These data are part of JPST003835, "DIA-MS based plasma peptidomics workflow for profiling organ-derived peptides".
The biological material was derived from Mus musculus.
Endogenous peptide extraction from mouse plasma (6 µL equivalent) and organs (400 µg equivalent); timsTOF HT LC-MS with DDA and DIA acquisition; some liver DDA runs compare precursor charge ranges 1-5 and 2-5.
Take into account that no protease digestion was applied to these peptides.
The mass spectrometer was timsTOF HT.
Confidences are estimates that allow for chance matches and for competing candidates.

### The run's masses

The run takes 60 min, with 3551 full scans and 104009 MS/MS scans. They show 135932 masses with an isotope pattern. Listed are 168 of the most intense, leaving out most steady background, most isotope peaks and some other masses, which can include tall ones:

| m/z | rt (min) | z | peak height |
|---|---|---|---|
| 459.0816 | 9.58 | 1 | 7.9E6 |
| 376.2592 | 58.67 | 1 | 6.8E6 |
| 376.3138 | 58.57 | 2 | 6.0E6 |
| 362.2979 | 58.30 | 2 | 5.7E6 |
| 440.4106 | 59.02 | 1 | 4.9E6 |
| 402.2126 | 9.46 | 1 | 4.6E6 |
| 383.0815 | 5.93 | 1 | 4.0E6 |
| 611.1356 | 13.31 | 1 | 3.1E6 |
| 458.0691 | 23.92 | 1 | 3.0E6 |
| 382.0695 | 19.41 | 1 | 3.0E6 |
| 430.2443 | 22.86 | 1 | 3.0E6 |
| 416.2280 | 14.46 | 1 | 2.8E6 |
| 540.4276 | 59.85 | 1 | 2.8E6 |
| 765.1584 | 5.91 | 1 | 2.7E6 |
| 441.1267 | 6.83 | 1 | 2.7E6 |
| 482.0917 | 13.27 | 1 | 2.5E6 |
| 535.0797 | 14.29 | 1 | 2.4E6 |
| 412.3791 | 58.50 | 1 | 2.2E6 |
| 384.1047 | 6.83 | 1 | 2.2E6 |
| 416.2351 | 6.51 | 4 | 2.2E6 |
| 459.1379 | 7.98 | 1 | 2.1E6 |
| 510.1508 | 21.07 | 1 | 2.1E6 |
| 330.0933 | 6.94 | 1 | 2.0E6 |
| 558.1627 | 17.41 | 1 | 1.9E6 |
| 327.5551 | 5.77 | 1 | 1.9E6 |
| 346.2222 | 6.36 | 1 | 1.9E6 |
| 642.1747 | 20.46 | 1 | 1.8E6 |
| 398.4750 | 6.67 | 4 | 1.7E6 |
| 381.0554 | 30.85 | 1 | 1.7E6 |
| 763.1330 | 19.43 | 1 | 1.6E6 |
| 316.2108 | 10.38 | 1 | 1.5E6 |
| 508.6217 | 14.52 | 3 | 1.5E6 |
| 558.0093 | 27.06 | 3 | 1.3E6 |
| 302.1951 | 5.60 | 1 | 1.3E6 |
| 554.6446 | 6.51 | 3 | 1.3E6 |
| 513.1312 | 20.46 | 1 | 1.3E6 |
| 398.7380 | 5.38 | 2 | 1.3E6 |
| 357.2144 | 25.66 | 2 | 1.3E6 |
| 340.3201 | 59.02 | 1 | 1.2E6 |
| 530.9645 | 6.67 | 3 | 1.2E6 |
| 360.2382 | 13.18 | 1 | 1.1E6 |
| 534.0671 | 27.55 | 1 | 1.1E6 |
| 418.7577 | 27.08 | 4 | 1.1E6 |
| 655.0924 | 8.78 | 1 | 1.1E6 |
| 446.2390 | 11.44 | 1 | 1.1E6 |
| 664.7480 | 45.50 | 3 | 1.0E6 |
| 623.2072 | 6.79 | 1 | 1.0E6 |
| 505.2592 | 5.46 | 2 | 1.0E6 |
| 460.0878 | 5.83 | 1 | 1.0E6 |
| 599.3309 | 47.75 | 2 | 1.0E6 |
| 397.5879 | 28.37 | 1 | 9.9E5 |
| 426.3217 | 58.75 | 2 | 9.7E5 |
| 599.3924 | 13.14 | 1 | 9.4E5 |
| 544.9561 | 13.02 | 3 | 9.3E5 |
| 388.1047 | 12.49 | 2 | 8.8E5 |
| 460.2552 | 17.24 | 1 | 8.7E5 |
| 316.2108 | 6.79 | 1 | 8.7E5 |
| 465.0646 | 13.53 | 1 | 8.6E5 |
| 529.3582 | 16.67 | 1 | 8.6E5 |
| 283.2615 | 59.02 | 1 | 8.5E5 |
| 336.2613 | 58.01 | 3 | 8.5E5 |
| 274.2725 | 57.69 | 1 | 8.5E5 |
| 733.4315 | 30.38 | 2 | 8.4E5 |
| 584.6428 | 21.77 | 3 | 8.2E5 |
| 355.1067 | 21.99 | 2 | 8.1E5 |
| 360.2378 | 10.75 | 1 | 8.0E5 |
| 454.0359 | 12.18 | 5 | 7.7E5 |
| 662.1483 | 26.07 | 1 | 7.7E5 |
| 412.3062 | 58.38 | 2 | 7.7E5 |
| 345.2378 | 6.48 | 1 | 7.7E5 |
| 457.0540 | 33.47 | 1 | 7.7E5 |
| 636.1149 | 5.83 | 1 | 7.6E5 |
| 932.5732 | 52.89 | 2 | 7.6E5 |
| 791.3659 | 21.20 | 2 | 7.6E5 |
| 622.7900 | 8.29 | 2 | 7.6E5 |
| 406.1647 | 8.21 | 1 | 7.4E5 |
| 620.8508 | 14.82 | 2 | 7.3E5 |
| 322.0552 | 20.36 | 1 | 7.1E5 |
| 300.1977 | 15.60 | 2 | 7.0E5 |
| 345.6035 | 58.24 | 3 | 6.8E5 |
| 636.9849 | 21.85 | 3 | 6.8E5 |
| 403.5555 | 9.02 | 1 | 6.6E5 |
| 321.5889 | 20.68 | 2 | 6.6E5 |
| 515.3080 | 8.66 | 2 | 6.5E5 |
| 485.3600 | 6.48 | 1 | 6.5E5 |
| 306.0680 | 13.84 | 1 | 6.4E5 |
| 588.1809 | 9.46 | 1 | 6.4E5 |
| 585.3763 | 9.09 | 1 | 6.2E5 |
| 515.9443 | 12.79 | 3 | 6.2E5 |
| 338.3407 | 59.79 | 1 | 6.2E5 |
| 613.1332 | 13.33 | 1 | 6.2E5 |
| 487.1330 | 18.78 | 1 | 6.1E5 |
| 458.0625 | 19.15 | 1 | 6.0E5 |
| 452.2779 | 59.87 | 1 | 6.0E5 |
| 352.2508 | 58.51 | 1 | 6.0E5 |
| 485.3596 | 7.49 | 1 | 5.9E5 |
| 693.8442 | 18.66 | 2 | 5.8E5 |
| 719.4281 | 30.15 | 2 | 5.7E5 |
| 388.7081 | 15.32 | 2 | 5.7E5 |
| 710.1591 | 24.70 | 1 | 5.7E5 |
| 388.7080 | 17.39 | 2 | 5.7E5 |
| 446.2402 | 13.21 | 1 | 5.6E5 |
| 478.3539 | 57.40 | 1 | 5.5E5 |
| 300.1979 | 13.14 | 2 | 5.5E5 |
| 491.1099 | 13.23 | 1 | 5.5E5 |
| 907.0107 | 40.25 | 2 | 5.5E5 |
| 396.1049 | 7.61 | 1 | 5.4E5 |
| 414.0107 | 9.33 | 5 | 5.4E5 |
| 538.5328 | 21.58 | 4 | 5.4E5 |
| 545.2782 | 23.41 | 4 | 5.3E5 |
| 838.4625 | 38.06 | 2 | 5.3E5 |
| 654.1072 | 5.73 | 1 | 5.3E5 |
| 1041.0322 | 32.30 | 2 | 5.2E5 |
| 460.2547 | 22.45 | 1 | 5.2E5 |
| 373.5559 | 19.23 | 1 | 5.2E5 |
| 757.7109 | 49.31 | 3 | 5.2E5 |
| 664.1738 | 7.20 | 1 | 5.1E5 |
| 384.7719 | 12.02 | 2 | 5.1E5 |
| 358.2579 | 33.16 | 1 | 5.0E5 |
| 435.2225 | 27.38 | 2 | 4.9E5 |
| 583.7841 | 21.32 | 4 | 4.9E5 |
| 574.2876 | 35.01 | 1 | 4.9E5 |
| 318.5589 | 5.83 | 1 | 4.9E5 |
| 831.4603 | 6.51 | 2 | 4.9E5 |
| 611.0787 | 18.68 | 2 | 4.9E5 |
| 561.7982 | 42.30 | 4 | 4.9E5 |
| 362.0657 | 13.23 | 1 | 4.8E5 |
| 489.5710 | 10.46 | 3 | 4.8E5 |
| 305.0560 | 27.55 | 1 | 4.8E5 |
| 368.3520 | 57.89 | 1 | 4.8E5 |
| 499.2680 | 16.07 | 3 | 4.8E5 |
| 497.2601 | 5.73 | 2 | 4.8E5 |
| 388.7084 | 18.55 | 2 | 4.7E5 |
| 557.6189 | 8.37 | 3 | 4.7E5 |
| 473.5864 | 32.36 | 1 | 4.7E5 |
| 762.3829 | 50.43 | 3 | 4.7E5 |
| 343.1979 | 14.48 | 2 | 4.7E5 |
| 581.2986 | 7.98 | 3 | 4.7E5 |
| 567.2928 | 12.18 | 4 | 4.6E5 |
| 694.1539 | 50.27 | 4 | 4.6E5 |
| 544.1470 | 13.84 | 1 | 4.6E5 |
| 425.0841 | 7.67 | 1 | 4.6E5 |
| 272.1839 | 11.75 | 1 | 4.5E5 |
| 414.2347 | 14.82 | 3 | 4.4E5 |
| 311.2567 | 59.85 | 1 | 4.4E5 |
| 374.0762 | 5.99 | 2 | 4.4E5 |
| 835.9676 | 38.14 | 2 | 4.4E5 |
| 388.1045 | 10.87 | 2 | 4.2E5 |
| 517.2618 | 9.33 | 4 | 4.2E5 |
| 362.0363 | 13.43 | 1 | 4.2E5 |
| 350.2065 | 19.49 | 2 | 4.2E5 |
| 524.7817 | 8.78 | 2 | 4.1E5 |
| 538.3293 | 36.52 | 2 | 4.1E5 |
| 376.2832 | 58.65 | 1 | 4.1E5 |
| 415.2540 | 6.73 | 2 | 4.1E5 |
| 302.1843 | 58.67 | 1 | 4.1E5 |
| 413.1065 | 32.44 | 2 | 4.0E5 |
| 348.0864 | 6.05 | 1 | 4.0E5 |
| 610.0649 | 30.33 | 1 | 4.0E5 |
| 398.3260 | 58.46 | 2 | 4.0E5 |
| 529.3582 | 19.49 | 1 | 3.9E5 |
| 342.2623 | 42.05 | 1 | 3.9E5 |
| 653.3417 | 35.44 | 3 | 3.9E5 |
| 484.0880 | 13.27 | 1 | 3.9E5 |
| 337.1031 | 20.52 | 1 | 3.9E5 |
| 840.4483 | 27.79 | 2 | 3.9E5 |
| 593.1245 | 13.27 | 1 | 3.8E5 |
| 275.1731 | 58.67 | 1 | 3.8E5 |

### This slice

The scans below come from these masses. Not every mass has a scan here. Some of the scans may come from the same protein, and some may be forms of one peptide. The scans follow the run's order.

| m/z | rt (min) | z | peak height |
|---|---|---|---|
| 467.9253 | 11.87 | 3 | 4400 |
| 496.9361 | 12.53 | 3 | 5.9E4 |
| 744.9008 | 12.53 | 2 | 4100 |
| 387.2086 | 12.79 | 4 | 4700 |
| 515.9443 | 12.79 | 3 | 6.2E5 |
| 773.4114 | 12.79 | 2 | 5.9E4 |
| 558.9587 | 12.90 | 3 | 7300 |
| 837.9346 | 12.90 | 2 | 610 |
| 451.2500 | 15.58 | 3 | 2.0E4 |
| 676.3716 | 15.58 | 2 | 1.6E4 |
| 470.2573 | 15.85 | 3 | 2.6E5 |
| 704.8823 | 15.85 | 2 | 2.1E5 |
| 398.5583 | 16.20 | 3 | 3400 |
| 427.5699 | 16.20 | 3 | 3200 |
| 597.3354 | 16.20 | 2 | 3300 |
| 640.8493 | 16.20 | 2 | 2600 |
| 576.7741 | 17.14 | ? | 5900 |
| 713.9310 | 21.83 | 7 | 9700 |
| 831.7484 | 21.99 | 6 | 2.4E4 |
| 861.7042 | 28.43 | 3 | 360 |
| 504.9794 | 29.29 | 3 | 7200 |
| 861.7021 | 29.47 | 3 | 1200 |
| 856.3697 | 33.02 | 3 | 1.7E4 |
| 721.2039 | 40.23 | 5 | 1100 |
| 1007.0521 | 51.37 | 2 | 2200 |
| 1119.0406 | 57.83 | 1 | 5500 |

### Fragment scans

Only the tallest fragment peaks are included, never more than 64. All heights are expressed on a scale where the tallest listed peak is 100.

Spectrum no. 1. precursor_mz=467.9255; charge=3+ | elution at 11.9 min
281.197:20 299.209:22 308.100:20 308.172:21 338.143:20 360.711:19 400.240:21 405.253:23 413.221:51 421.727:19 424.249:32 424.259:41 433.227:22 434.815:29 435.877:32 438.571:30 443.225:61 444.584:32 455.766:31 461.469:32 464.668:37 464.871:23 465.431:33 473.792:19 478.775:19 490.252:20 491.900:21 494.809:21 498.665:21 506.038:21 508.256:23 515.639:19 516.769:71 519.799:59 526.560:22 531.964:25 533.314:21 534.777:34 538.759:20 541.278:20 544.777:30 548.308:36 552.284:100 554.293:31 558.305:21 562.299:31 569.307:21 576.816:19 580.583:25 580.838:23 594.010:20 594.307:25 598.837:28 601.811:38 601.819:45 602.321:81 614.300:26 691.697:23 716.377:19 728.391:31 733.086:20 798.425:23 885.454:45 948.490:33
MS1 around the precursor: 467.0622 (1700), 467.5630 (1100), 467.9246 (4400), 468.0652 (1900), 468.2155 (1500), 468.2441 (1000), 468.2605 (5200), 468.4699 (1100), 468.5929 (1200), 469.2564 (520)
Interpreted peaks:
* 614.300 = y5
* 798.425 = y7 +AI
* 885.454 = y8 +S
* 443.225 = y8++
* 516.769 = y9++ +F
* 552.284 = y10++ +A
* 601.819 = y11++ +V
* 299.209 = b3 +AKV
* 508.256 = y9-NH3++
* 281.197 = b3-H2O
Candidate: AKVAFSAIRSTNH [99%]

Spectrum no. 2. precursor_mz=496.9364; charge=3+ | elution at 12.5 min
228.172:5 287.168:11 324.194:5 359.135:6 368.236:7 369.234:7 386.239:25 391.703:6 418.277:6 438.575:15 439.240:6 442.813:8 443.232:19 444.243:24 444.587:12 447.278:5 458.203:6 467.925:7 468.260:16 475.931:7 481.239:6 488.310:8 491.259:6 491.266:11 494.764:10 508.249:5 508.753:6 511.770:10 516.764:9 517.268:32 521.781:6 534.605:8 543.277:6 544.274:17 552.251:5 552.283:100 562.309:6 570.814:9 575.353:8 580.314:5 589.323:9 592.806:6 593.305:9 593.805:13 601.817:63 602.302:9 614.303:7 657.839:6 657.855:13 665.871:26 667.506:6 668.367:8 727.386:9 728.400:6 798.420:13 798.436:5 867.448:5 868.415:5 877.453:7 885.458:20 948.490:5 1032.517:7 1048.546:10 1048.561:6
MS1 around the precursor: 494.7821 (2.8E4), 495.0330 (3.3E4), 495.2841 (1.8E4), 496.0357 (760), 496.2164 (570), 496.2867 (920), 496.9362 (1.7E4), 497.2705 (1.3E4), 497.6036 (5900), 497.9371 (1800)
Relative to scan 1, this peptide measures about 87.03 Da heavier. The peaks in common include scan 1's y5, y7, y8, y8++, y9++, y10++ and y11++. Moved by the same mass: scan 1's b3 to 386.239 (b4 here).
Interpreted peaks:
* 458.203 = y4
* 614.303 = y5 +R
* 727.386 = y6 +I
* 798.420 = y7 +A
* 885.458 = y8 +S
* 443.232 = y8++
* 1032.517 = y9 +F
* 516.764 = y9++
* 552.283 = y10++ +A
* 601.817 = y11++ +V
* 665.871 = y12++ +K
* 444.243 = y12+++
* 467.925 = y13+++ +A
* 287.168 = b3 +SAK
* 386.239 = b4 +V
* 867.448 = y8-H2O
* 868.415 = y8-NH3
* 508.249 = y9-NH3++
* 543.277 = y10-H2O++
* 592.806 = y11-H2O++
* 593.305 = y11-NH3++
* 368.236 = b4-H2O
* 491.259 = precursor-NH3+++
* 228.172 = KV internal
* 508.753 = y9-NH3++ iso1
* 593.805 = y11-NH3++ iso1
Candidate: SAKVAFSAIRSTNH [99%]

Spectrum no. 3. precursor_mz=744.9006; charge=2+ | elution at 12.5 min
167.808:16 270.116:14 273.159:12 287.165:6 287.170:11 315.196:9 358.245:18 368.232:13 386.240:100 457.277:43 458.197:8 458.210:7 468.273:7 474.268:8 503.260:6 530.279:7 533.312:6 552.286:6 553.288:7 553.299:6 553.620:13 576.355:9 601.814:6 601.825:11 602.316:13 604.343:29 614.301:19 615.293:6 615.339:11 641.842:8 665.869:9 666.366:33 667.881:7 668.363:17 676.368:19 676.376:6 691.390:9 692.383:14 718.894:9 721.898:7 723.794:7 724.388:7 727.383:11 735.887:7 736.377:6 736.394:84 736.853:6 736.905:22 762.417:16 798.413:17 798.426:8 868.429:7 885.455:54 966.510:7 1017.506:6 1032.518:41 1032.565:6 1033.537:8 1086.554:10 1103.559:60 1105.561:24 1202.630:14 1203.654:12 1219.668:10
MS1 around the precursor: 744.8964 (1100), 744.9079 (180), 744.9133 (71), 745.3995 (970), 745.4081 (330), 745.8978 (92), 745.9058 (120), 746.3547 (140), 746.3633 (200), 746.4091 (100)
Same neutral mass as scan 2, at another charge and at about the same time. The peaks in common include scan 2's y5, y6, y7, y8, y9, y10++, y11++ and y12++.
Interpreted peaks:
* 270.116 = y2 +NH
* 458.197 = y4 +ST
* 614.301 = y5 +R
* 727.383 = y6 +I
* 798.426 = y7 +A
* 885.455 = y8 +S
* 1032.518 = y9 +F
* 1103.559 = y10 +A
* 552.286 = y10++
* 1202.630 = y11 +V
* 601.814 = y11++
* 665.869 = y12++ +K
* 287.170 = b3 +SAK
* 386.240 = b4 +V
* 457.277 = b5 +A
* 604.343 = b6 +F
* 691.390 = b7 +S
* 762.417 = b8 +A
* 1219.668 = b12
* 868.429 = y8-NH3
* 692.383 = y13-H2O++
* 368.232 = b4-H2O
* 601.825 = b12-NH3++
* 358.245 = a4
* 735.887 = precursor-H2O++
* 736.394 = precursor-NH3++
Candidate: SAKVAFSAIRSTNH [99%]

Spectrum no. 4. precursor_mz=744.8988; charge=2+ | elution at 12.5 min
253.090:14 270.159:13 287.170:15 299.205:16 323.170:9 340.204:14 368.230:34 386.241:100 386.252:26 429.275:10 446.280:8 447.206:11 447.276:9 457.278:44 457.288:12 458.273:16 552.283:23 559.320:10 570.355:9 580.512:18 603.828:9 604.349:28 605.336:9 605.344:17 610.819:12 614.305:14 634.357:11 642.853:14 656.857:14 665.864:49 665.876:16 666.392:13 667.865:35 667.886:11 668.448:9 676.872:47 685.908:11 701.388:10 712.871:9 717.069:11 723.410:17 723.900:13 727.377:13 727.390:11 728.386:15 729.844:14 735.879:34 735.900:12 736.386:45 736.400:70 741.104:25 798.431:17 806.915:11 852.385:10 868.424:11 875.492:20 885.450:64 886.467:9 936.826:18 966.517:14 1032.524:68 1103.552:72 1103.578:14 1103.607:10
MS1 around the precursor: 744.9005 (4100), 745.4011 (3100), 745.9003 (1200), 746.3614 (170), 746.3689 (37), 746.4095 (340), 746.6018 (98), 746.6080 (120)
Same precursor as scan 3 and at about the same time. Shared peaks include that scan's y5, y6, y7, y8, y9, y10, y10++ and y12++.
Interpreted peaks:
* 614.305 = y5
* 727.390 = y6 +I
* 798.431 = y7 +A
* 885.450 = y8 +S
* 1032.524 = y9 +F
* 1103.552 = y10 +A
* 552.283 = y10++
* 665.864 = y12++ +KV
* 701.388 = y13++ +A
* 287.170 = b3 +SAK
* 386.241 = b4 +V
* 457.278 = b5 +A
* 604.349 = b6 +F
* 875.492 = b9 +SAI
* 253.090 = y2-NH3
* 868.424 = y8-NH3
* 656.857 = y12-H2O++
* 368.230 = b4-H2O
* 735.900 = precursor-H2O++
* 736.386 = precursor-NH3++
* 446.280 = KVAF internal
* 458.273 = IRST internal
Candidate: SAKVAFSAIRSTNH [99%]

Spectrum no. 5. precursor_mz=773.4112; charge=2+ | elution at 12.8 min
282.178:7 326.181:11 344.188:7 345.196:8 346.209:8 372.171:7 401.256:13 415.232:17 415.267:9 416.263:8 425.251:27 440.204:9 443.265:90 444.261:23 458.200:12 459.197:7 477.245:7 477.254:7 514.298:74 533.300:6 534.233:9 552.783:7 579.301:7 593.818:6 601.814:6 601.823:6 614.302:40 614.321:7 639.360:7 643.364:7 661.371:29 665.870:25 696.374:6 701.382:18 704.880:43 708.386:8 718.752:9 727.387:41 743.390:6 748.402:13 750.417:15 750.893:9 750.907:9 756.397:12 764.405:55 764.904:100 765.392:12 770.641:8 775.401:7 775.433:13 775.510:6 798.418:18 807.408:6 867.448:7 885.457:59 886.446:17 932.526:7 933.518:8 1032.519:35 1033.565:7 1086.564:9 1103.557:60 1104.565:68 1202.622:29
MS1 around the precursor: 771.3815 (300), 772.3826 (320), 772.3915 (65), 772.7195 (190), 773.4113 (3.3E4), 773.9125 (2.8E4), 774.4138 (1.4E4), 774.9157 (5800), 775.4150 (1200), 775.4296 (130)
Against scan 2, this peptide measures about 57.02 Da heavier. The peaks in common include scan 2's y4, y5, y6, y7, y8, y9, y11++ and y12++. Shifted by that mass: that scan's b3 to 344.188 (b4 here), b4 to 443.265 (b5 here).
Interpreted peaks:
* 458.200 = y4
* 614.302 = y5 +R
* 727.387 = y6 +I
* 798.418 = y7 +A
* 885.457 = y8 +S
* 1032.519 = y9 +F
* 1103.557 = y10 +A
* 1202.622 = y11 +V
* 601.814 = y11++
* 665.870 = y12++ +K
* 701.382 = y13++ +A
* 344.188 = b4
* 443.265 = b5 +V
* 514.298 = b6 +A
* 661.371 = b7 +F
* 748.402 = b8 +S
* 932.526 = b10 +AI
* 867.448 = y8-H2O
* 326.181 = b4-H2O
* 425.251 = b5-H2O
* 643.364 = b7-H2O
* 415.267 = a5
* 764.405 = precursor-H2O++
* 764.904 = precursor-NH3++
* 1104.565 = y10 iso1
Candidate: GSAKVAFSAIRSTNH [99%]

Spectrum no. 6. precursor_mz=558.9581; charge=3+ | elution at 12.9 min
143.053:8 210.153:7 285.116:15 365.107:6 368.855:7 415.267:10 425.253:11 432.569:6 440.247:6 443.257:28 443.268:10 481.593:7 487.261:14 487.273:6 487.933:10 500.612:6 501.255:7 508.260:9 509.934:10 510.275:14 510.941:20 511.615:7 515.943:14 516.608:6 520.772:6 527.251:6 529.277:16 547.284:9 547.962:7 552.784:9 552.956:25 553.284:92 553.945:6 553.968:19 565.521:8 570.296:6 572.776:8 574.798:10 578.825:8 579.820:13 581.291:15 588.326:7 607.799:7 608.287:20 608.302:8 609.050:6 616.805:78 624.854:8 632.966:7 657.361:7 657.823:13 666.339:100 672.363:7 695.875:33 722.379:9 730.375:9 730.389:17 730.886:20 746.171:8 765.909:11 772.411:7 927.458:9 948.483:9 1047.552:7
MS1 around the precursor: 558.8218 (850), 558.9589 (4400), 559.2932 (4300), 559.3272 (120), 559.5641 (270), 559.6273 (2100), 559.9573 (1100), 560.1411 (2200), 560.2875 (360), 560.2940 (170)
Relative to scan 5, this peptide measures about 129.04 Da heavier. Recurring here: that scan's b5. Moved by the same mass, divided by the ion's charge: scan 5's y7 to 927.458 (y8 here), y11++ to 666.339 (y12++ here), y12++ to 730.389 (y13++ here), y13++ to 765.909 (y14++ here).
Interpreted peaks:
* 285.116 = y2 +HE
* 927.458 = y8
* 581.291 = y10++ +FS
* 616.805 = y11++ +A
* 666.339 = y12++ +V
* 730.389 = y13++ +K
* 487.261 = y13+++
* 765.909 = y14++ +A
* 510.941 = y14+++
* 443.257 = b5
* 588.326 = b12++
* 695.875 = b14++ +TN
* 572.776 = y10-NH3++
* 607.799 = y11-H2O++
* 608.287 = y11-NH3++
* 657.823 = y12-NH3++
* 425.253 = b5-H2O
* 579.820 = b12-NH3++
* 415.267 = a5
* 552.956 = precursor-H2O+++
* 553.284 = precursor-NH3+++
* 608.302 = y11-H2O++ iso1
* 730.886 = y13++ iso1
Candidate: GSAKVAFSAIRSTNHE [99%]

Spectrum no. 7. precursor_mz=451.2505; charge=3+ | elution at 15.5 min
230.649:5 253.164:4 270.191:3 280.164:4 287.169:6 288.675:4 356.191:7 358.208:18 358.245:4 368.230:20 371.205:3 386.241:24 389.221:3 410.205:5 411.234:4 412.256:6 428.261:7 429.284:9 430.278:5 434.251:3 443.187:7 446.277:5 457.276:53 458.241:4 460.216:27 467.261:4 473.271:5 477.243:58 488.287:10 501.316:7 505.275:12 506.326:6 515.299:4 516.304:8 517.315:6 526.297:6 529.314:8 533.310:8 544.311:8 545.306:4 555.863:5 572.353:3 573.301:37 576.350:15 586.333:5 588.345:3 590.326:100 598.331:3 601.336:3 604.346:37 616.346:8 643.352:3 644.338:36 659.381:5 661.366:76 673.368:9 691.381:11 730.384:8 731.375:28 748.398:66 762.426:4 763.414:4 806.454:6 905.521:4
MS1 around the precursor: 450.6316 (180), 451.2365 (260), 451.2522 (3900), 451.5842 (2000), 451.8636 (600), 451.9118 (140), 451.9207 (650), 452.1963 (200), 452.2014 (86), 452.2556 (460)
Relative to scan 4, this peptide measures about 137.05 Da lighter. The peaks in common include scan 4's b3, b4, b5 and b6. Shifted by that mass: that scan's y5 to 477.243 (y4 here), y6 to 590.326 (y5 here), y7 to 661.366 (y6 here), y8 to 748.398 (y7 here).
Interpreted peaks:
* 477.243 = y4
* 590.326 = y5 +I
* 661.366 = y6 +A
* 748.398 = y7 +S
* 287.169 = b3 +SAK
* 386.241 = b4 +V
* 457.276 = b5 +A
* 604.346 = b6 +F
* 691.381 = b7 +S
* 762.426 = b8 +A
* 516.304 = b10++ +IR
* 460.216 = y4-NH3
* 573.301 = y5-NH3
* 643.352 = y6-H2O
* 644.338 = y6-NH3
* 730.384 = y7-H2O
* 731.375 = y7-NH3
* 368.230 = b4-H2O
* 586.333 = b6-H2O
* 673.368 = b7-H2O
* 601.336 = b12-H2O++
* 358.245 = a4
* 429.284 = a5
* 576.350 = a6
* 270.191 = IR internal
* 428.261 = SAIR internal
* 446.277 = KVAF internal
Candidate: SAKVAFSAIRSTN [99%]

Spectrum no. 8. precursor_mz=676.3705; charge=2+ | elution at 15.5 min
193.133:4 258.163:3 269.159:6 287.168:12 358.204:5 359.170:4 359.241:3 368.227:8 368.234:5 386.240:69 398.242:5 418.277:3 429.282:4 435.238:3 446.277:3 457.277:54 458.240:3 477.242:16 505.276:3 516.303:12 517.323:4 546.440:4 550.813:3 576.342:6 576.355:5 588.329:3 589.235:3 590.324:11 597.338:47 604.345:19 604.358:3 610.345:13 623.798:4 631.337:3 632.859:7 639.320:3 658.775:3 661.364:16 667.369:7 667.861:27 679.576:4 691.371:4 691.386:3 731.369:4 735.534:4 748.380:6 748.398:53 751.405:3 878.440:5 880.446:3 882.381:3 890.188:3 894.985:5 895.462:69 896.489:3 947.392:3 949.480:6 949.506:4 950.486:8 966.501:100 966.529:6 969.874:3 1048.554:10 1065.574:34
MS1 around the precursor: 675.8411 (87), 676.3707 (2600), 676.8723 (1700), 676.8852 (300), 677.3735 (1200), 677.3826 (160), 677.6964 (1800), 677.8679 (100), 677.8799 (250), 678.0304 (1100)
Same neutral mass as scan 7, in a different charge state and at about the same time. The peaks in common include that scan's b5, b6, b7, b10++, y4, y5, y6 and y7.
Interpreted peaks:
* 477.242 = y4
* 590.324 = y5 +I
* 661.364 = y6 +A
* 748.398 = y7 +S
* 895.462 = y8 +F
* 966.501 = y9 +A
* 1065.574 = y10 +V
* 597.338 = y11++ +K
* 632.859 = y12++ +A
* 287.168 = b3 +SAK
* 386.240 = b4 +V
* 457.277 = b5 +A
* 604.345 = b6 +F
* 691.371 = b7 +S
* 516.303 = b10++ +AIR
* 610.345 = b12++ +ST
* 731.369 = y7-NH3
* 878.440 = y8-NH3
* 949.480 = y9-NH3
* 1048.554 = y10-NH3
* 588.329 = y11-H2O++
* 269.159 = b3-H2O
* 368.227 = b4-H2O
* 550.813 = b11-H2O++
* 429.282 = a5
* 576.355 = a6
* 667.369 = precursor-H2O++
* 667.861 = precursor-NH3++
* 446.277 = KVAF internal
Candidate: SAKVAFSAIRSTN [99%]

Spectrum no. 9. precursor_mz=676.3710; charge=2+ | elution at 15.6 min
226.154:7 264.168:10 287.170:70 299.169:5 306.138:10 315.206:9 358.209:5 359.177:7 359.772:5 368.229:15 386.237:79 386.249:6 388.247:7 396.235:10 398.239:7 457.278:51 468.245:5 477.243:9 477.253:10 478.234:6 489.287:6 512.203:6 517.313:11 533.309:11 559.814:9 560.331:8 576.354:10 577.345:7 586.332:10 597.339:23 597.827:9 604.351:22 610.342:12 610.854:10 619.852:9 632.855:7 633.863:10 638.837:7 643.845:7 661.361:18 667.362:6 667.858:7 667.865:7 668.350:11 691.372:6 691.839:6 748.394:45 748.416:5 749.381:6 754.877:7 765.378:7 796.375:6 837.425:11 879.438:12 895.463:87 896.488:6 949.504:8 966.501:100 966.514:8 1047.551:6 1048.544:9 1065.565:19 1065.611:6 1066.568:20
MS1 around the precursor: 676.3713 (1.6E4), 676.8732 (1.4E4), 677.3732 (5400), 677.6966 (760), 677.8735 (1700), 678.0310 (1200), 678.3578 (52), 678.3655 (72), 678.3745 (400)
Same precursor as scan 8 and at about the same time. Shared peaks include that scan's y4, y6, y7, y8, y9, y10, y11++ and y12++.
Interpreted peaks:
* 477.243 = y4
* 661.361 = y6 +AI
* 748.394 = y7 +S
* 895.463 = y8 +F
* 966.501 = y9 +A
* 1065.565 = y10 +V
* 597.339 = y11++ +K
* 632.855 = y12++ +A
* 287.170 = b3 +SAK
* 386.237 = b4 +V
* 457.278 = b5 +A
* 604.351 = b6 +F
* 691.372 = b7 +S
* 559.814 = b11++
* 610.342 = b12++ +T
* 1047.551 = y10-H2O
* 1048.544 = y10-NH3
* 368.229 = b4-H2O
* 586.332 = b6-H2O
* 576.354 = a6
* 667.362 = precursor-H2O++
* 667.858 = precursor-NH3++
* 667.865 = precursor-H2O++ iso1
* 1066.568 = y10 iso1
Candidate: SAKVAFSAIRSTN [99%]

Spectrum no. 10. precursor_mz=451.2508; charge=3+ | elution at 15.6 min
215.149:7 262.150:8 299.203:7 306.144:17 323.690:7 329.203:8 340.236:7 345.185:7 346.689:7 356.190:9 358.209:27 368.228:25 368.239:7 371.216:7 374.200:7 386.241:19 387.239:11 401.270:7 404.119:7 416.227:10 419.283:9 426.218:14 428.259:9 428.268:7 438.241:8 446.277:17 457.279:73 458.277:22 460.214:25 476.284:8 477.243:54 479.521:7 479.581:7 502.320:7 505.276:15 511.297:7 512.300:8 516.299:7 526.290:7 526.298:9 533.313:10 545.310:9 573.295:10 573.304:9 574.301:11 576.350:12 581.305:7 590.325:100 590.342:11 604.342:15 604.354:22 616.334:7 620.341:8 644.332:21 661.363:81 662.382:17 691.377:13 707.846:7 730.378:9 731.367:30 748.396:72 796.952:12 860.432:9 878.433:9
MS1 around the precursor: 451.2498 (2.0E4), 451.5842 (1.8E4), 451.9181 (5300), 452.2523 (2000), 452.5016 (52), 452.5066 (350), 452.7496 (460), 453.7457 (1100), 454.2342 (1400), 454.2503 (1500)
Same precursor as scan 7 and at about the same time. Recurring here: that scan's b5, b6, b7, b10++, y4, y5, y6 and y7.
Interpreted peaks:
* 477.243 = y4
* 590.325 = y5 +I
* 661.363 = y6 +A
* 748.396 = y7 +S
* 386.241 = b4
* 457.279 = b5 +A
* 604.342 = b6 +F
* 691.377 = b7 +S
* 516.299 = b10++ +AIR
* 460.214 = y4-NH3
* 573.295 = y5-NH3
* 644.332 = y6-NH3
* 730.378 = y7-H2O
* 731.367 = y7-NH3
* 878.433 = y8-NH3
* 368.228 = b4-H2O
* 576.350 = a6
* 306.144 = AFS internal
* 428.259 = SAIR internal
* 446.277 = KVAF internal
Candidate: SAKVAFSAIRSTN [99%]

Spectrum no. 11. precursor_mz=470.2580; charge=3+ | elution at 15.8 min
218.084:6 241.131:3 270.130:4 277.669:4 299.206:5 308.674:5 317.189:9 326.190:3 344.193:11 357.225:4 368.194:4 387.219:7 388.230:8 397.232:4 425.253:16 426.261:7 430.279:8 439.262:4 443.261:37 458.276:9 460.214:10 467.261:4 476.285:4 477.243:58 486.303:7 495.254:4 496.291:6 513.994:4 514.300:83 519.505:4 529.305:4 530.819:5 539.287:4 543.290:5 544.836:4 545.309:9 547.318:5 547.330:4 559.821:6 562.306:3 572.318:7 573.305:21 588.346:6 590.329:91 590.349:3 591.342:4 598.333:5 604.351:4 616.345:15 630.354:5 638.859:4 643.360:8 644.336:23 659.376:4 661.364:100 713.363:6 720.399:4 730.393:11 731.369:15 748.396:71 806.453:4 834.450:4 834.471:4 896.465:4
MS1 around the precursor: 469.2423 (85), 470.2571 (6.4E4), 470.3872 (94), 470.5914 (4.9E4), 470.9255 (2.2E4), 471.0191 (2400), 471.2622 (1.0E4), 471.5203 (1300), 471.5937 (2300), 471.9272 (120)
Relative to scan 10, this peptide measures about 57.02 Da heavier. The peaks in common include scan 10's y4 and y5. Shifted by that mass: that scan's b4 to 443.261 (b5 here), b5 to 514.300 (b6 here), b6 to 661.364 (b7 here), b7 to 748.396 (b8 here).
Interpreted peaks:
* 477.243 = y4
* 590.329 = y5 +I
* 344.193 = b4
* 443.261 = b5 +V
* 514.300 = b6 +A
* 661.364 = b7 +F
* 748.396 = b8 +S
* 638.859 = b13++
* 460.214 = y4-NH3
* 572.318 = y5-H2O
* 573.305 = y5-NH3
* 425.253 = b5-H2O
* 496.291 = b6-H2O
* 643.360 = b7-H2O
* 644.336 = b7-NH3
* 730.393 = b8-H2O
* 731.369 = b8-NH3
* 486.303 = a6
* 299.206 = AKV internal
* 357.225 = IRS internal
* 458.276 = IRST internal
Candidate: GSAKVAFSAIRSTN [99%]

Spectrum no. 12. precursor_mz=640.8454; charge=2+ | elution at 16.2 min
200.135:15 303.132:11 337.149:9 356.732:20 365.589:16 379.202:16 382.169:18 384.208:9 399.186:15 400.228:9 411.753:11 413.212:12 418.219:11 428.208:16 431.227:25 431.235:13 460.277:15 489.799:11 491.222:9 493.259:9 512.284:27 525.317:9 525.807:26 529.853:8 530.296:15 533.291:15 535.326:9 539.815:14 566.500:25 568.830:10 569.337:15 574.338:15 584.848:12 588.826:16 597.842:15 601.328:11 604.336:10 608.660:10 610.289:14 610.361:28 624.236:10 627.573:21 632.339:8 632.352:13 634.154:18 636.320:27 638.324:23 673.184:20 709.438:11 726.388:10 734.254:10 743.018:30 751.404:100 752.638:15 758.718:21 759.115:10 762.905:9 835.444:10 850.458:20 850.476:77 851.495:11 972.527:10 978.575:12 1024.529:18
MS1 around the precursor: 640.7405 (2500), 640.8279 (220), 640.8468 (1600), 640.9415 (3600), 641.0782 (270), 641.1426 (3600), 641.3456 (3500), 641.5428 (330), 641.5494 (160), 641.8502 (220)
Interpreted peaks:
* 751.404 = y7
* 850.476 = y8 +V
* 978.575 = y9 +K
* 489.799 = y9++
* 525.317 = y10++ +A
* 568.830 = y11++ +S
* 303.132 = b4
* 431.227 = b5 +K
* 530.296 = b6 +V
* 601.328 = b7 +A
* 835.444 = b9 +FS
* 418.219 = b9++
* 588.826 = y12-NH3++
* 413.212 = b5-H2O
* 512.284 = b6-H2O
* 632.339 = precursor-NH3++
Candidate: SGSAKVAFSAIRS [90%]

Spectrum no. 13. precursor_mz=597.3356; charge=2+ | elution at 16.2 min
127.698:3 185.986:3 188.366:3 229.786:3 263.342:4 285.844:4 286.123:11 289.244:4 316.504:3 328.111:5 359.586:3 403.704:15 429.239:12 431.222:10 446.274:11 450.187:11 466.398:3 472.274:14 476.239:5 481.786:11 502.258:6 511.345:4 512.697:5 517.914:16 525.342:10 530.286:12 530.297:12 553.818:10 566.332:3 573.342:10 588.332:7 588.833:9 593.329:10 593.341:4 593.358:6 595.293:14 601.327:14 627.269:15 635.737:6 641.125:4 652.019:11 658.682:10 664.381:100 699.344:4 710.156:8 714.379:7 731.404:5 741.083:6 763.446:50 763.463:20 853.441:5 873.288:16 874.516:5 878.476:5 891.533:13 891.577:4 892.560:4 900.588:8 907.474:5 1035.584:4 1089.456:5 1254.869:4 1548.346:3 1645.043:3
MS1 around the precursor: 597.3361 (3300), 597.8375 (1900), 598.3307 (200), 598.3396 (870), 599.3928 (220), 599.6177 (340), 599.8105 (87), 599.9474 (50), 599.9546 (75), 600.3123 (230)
Compared with scan 12, this peptide measures about 87.02 Da lighter. The peaks in common include that scan's b5, b6 and b7. Moved by the same mass: that scan's y7 to 664.381 (y6 here), y8 to 763.446 (y7 here).
Interpreted peaks:
* 446.274 = y4
* 593.341 = y5 +F
* 664.381 = y6 +A
* 763.446 = y7 +V
* 891.533 = y8 +K
* 481.786 = y9++ +A
* 553.818 = y11++ +GS
* 431.222 = b5
* 530.297 = b6 +V
* 601.327 = b7 +A
* 429.239 = y4-NH3
* 874.516 = y8-NH3
* 588.332 = precursor-H2O++
* 588.833 = precursor-NH3++
Candidate: SGSAKVAFSAIR [99%]

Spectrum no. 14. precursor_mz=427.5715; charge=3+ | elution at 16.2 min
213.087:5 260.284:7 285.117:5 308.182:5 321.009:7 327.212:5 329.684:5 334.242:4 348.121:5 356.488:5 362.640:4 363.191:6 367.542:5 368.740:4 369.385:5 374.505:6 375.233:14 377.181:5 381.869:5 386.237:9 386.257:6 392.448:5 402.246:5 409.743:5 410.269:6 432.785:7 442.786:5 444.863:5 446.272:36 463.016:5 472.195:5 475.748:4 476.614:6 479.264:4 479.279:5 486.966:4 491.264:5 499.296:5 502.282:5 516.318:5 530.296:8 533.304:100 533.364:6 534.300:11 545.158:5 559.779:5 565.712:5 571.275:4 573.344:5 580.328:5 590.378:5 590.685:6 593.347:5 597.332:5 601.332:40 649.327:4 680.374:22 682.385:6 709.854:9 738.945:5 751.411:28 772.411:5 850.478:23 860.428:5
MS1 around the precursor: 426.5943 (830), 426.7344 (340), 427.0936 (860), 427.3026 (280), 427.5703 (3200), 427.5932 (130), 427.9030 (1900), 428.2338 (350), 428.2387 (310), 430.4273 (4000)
The same neutral mass as scan 12, at another charge and at about the same time. The peaks in common include scan 12's b6, b7, y7 and y8.
Interpreted peaks:
* 375.233 = y3 +IRS
* 446.272 = y4 +A
* 533.304 = y5 +S
* 680.374 = y6 +F
* 751.411 = y7 +A
* 850.478 = y8 +V
* 597.332 = y12++
* 530.296 = b6
* 601.332 = b7 +A
* 285.117 = b4-H2O
* 377.181 = AFSA internal
* 386.237 = SAKV internal
Candidate: SGSAKVAFSAIRS [99%]

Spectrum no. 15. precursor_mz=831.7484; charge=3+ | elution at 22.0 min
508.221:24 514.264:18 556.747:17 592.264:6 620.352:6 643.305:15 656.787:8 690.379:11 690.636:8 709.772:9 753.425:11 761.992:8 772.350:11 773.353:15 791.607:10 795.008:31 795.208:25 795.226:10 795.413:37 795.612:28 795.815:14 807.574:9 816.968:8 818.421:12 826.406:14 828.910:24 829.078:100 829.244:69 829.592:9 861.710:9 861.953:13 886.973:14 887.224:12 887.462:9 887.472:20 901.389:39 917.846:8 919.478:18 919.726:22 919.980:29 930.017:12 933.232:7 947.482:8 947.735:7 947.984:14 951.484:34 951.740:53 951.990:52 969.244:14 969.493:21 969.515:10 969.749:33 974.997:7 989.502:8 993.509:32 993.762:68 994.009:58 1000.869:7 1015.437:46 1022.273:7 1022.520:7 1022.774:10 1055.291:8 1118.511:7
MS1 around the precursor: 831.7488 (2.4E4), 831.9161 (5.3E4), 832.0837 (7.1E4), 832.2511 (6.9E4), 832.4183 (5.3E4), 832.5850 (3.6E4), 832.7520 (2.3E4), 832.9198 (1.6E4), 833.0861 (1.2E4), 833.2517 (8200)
Interpreted peaks:
* 772.350 = y6
* 1015.437 = y8 +EN
* 508.221 = y8++
* 919.478 = y15++
* 947.984 = y16++ +G
* 592.264 = y5-NH3
* 993.509 = b10-NH3
* 919.980 = y15++ iso1
Candidate: (pyro)-QMLSGVGQLLPKSRENYLSRCM [30%]

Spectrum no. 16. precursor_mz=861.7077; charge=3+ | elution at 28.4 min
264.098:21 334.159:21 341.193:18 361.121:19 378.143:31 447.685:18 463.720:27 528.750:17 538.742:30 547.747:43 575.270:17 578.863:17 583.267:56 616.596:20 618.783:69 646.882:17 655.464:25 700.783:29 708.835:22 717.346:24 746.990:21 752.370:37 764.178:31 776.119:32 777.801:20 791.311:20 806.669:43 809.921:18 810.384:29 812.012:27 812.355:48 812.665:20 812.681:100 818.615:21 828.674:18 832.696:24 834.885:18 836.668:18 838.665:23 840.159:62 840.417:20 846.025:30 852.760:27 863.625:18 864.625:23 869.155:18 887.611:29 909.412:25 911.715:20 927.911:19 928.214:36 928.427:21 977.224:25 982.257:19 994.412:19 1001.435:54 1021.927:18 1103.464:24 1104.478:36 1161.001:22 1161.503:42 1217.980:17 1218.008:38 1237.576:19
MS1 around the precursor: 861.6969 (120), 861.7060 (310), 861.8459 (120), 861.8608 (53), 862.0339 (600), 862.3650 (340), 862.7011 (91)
Interpreted peaks:
* 264.098 = y2 +NM
* 378.143 = y3 +N
* 909.412 = b7
* 547.747 = b9++ +QG
* 583.267 = b10++ +A
* 618.783 = b11++ +A
* 927.911 = b17++
* 1001.435 = b18++ +M(ox)
* 1103.464 = b20++ +GF
* 361.121 = y3-NH3
* 538.742 = b9-H2O++
Candidate: SMMRQFQQGAAGNMKGMM(ox)GFNNM [70%] / SMMRQFQQGAAGNM(ox)KGMMGFNNM [10%] / SMMRQFQQGAAGNMKGM(ox)MGFNNM [5%]
Same sequence; the site is what is uncertain.

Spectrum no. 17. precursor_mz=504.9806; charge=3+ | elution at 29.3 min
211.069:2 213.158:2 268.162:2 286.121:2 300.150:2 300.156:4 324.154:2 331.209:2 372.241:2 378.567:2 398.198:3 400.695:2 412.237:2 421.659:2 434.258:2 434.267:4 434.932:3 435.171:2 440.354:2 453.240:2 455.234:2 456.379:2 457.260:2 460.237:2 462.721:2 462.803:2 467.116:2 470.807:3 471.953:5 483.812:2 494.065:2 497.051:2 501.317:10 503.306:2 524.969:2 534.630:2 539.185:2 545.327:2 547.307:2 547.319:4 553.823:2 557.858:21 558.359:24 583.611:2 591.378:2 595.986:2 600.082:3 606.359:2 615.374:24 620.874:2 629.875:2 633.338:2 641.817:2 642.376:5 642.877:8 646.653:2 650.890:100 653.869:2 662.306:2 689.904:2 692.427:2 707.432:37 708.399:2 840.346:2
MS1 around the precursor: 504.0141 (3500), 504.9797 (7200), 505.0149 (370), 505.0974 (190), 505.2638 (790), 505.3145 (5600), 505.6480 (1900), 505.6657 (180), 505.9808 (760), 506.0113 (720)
Interpreted peaks:
* 547.319 = y5
* 501.317 = y9++
* 557.858 = y10++ +L
* 615.374 = y11++ +D
* 650.890 = y12++ +A
* 707.432 = y13++ +L
* 213.158 = b2 +VL
* 483.812 = b9++
* 606.359 = y11-H2O++
* 642.376 = y12-NH3++
* 708.399 = b7-NH3
* 300.156 = LAD internal
* 558.359 = y10++ iso1
Candidate: VLADLGRKITSALR [90%]

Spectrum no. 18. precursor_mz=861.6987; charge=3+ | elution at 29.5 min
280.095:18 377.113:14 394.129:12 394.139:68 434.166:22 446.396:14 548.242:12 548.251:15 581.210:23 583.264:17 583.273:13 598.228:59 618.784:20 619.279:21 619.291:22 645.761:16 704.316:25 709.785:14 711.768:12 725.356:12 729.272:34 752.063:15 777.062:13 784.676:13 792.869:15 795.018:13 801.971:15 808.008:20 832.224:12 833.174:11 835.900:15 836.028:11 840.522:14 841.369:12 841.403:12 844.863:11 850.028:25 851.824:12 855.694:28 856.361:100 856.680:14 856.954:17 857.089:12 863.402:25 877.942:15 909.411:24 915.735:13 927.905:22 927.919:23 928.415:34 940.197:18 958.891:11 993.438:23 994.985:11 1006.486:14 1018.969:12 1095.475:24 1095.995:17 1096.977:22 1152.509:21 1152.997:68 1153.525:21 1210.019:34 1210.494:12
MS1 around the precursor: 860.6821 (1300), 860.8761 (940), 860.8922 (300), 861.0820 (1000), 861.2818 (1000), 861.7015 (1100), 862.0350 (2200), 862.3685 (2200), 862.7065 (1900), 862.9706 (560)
Interpreted peaks:
* 280.095 = y2 +NM(ox)
* 394.139 = y3 +N
* 598.228 = y5 +GF
* 729.272 = y6 +M
* 645.761 = y11++
* 709.785 = y13++ +AG
* 909.411 = b7
* 583.264 = b10++ +QGA
* 618.784 = b11++ +A
* 704.316 = b13++ +GN
* 927.919 = b17++
* 993.438 = b18++ +M
* 1095.475 = b20++ +GF
* 1152.509 = b21++ +N
* 377.113 = y3-NH3
* 581.210 = y5-NH3
* 855.694 = precursor-H2O+++
* 619.291 = b11++ iso1
* 928.415 = b17++ iso1
Candidate: SMMRQFQQGAAGNMKGMMGFNNM(ox) [90%]

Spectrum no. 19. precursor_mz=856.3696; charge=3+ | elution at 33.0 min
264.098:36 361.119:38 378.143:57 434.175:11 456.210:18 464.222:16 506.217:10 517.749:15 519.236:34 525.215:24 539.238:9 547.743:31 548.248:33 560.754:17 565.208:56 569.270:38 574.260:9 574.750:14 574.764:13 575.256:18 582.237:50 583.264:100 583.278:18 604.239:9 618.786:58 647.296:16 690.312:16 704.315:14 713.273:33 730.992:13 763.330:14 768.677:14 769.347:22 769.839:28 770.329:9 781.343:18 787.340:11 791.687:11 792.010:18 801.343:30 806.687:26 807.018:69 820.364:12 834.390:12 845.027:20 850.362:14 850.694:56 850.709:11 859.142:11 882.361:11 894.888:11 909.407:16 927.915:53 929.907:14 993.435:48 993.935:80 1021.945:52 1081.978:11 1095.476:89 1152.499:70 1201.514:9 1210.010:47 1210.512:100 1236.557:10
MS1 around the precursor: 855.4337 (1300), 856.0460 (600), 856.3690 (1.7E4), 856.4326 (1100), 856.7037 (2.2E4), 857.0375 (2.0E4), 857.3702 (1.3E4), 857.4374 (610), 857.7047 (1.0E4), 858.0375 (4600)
Relative to scan 18, this peptide measures about 15.99 Da lighter. Shared peaks include scan 18's b7, b10++, b11++, b13++, b17++, b18++, b20++ and b21++. Shifted by that mass: scan 18's y3 to 378.143, y5 to 582.237, y6 to 713.273.
Interpreted peaks:
* 264.098 = y2 +NM
* 378.143 = y3 +N
* 525.215 = y4 +F
* 582.237 = y5 +G
* 713.273 = y6 +M
* 506.217 = b4
* 781.343 = b6 +QF
* 909.407 = b7 +Q
* 519.236 = b8++ +Q
* 547.743 = b9++ +G
* 583.264 = b10++ +A
* 1236.557 = b11 +A
* 618.786 = b11++
* 647.296 = b12++ +G
* 704.315 = b13++ +N
* 769.839 = b14++ +M
* 927.915 = b17++ +KGM
* 993.435 = b18++ +M
* 1021.945 = b19++ +G
* 1095.476 = b20++ +F
* 1152.499 = b21++ +N
* 361.119 = y3-NH3
* 565.208 = y5-NH3
* 763.330 = b6-H2O
* 539.238 = b9-NH3++
* 574.260 = b10-H2O++
* 574.750 = b10-NH3++
* 850.362 = precursor-H2O+++
* 850.694 = precursor-NH3+++
* 548.248 = b9++ iso1
* 574.764 = b10-H2O++ iso1
* 575.256 = b10-NH3++ iso1
* 993.935 = b18++ iso1
Candidate: SMMRQFQQGAAGNMKGMMGFNNM [99%]

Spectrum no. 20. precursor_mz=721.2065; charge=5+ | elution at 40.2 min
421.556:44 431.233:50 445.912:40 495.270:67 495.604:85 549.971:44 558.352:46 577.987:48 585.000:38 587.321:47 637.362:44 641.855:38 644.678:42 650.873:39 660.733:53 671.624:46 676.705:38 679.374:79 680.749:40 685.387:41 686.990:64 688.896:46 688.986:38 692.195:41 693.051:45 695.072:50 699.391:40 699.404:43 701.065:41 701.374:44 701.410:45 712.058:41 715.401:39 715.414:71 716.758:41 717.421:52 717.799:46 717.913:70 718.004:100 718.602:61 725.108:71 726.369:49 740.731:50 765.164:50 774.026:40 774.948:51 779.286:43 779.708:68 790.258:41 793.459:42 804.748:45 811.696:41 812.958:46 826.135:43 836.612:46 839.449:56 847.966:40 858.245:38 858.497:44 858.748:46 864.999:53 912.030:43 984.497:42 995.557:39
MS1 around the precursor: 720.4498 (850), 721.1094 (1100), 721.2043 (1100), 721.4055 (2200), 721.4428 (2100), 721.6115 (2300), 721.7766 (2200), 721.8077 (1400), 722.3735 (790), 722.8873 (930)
Interpreted peaks: no ion series assigned
Candidate: not identified

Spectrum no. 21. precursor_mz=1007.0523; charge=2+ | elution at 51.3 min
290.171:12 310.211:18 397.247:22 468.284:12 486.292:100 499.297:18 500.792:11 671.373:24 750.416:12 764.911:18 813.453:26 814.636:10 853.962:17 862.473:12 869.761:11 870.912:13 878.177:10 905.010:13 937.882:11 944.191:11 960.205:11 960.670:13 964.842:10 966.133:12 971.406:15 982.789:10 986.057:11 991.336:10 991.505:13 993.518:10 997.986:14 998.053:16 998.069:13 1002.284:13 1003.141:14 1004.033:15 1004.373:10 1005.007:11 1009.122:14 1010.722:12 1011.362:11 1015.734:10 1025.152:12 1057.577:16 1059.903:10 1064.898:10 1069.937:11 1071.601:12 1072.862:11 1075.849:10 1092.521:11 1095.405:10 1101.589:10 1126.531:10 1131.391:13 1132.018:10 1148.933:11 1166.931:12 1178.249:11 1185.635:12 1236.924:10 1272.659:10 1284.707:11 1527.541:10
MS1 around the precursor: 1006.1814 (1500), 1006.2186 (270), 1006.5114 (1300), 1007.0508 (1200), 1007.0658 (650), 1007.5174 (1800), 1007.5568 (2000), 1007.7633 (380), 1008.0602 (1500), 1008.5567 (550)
Interpreted peaks:
* 290.171 = y3 +ISA
* 486.292 = y5 +PV
* 499.297 = b4
* 813.453 = b7 +QVS
* 1057.577 = b9 +LM
* 1284.707 = b11 +LN
* 671.373 = b12++ +G
* 862.473 = b15++ +WPV
* 468.284 = y5-H2O
* 853.962 = b15-NH3++
* 998.053 = precursor-H2O++
* 310.211 = PVI internal
* 397.247 = PVIS internal
Candidate: RQTIQVSLMLNGWPVISA [90%]

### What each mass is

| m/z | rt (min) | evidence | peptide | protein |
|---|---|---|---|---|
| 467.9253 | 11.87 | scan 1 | AKVAFSAIRSTNH | Cbln1 |
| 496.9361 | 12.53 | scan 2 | SAKVAFSAIRSTNH | Cbln1 |
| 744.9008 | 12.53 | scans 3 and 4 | SAKVAFSAIRSTNH | Cbln1 |
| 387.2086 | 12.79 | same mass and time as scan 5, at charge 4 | GSAKVAFSAIRSTNH | Cbln1 |
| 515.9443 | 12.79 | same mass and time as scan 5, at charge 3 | GSAKVAFSAIRSTNH | Cbln1 |
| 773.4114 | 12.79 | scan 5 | GSAKVAFSAIRSTNH | Cbln1 |
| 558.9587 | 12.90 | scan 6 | GSAKVAFSAIRSTNHE | Cbln1 |
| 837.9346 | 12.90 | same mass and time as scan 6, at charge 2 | GSAKVAFSAIRSTNHE | Cbln1 |
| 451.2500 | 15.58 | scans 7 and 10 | SAKVAFSAIRSTN | Cbln1 |
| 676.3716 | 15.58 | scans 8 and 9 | SAKVAFSAIRSTN | Cbln1 |
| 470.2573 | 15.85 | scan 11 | GSAKVAFSAIRSTN | Cbln1 |
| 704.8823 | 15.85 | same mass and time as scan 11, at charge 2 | GSAKVAFSAIRSTN | Cbln1 |
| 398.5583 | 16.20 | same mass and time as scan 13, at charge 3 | SGSAKVAFSAIR | Cbln1 |
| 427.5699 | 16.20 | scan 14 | SGSAKVAFSAIRS | Cbln1 |
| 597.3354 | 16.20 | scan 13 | SGSAKVAFSAIR | Cbln1 |
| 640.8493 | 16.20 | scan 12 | SGSAKVAFSAIRS | Cbln1 |
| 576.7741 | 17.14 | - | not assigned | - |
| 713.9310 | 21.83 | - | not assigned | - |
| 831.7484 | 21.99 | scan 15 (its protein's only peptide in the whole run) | (pyro)-QMLSGVGQLLPKSRENYLSRCM (only a guess) | Fcho1, if the peptide is right (rests on one peptide) |
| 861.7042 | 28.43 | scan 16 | SMMRQFQQGAAGNMKGMM(ox)GFNNM (site uncertain) | Srp54 |
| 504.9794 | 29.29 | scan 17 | VLADLGRKITSALR | Srp54 |
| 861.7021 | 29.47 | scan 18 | SMMRQFQQGAAGNMKGMMGFNNM(ox) | Srp54 |
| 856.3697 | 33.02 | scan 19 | SMMRQFQQGAAGNMKGMMGFNNM | Srp54 |
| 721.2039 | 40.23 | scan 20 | not assigned | - |
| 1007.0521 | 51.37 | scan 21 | RQTIQVSLMLNGWPVISA | Cbln1 |
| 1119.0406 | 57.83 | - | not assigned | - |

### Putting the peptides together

- Scans 1, 2, 3, 4, 5, 6, 7, 8, 9, 10, 11, 12, 13, 14 and 21: 9 peptides of Cerebellin-1 (Cbln1, Q9R171). These scans cover residues 57-73 and 124-141 of its 193 residues.
- Scans 16, 17, 18 and 19: 2 peptides of Signal recognition particle subunit SRP54 (Srp54, P14576). These scans cover residues 2-15 and 482-504 of its 504 residues.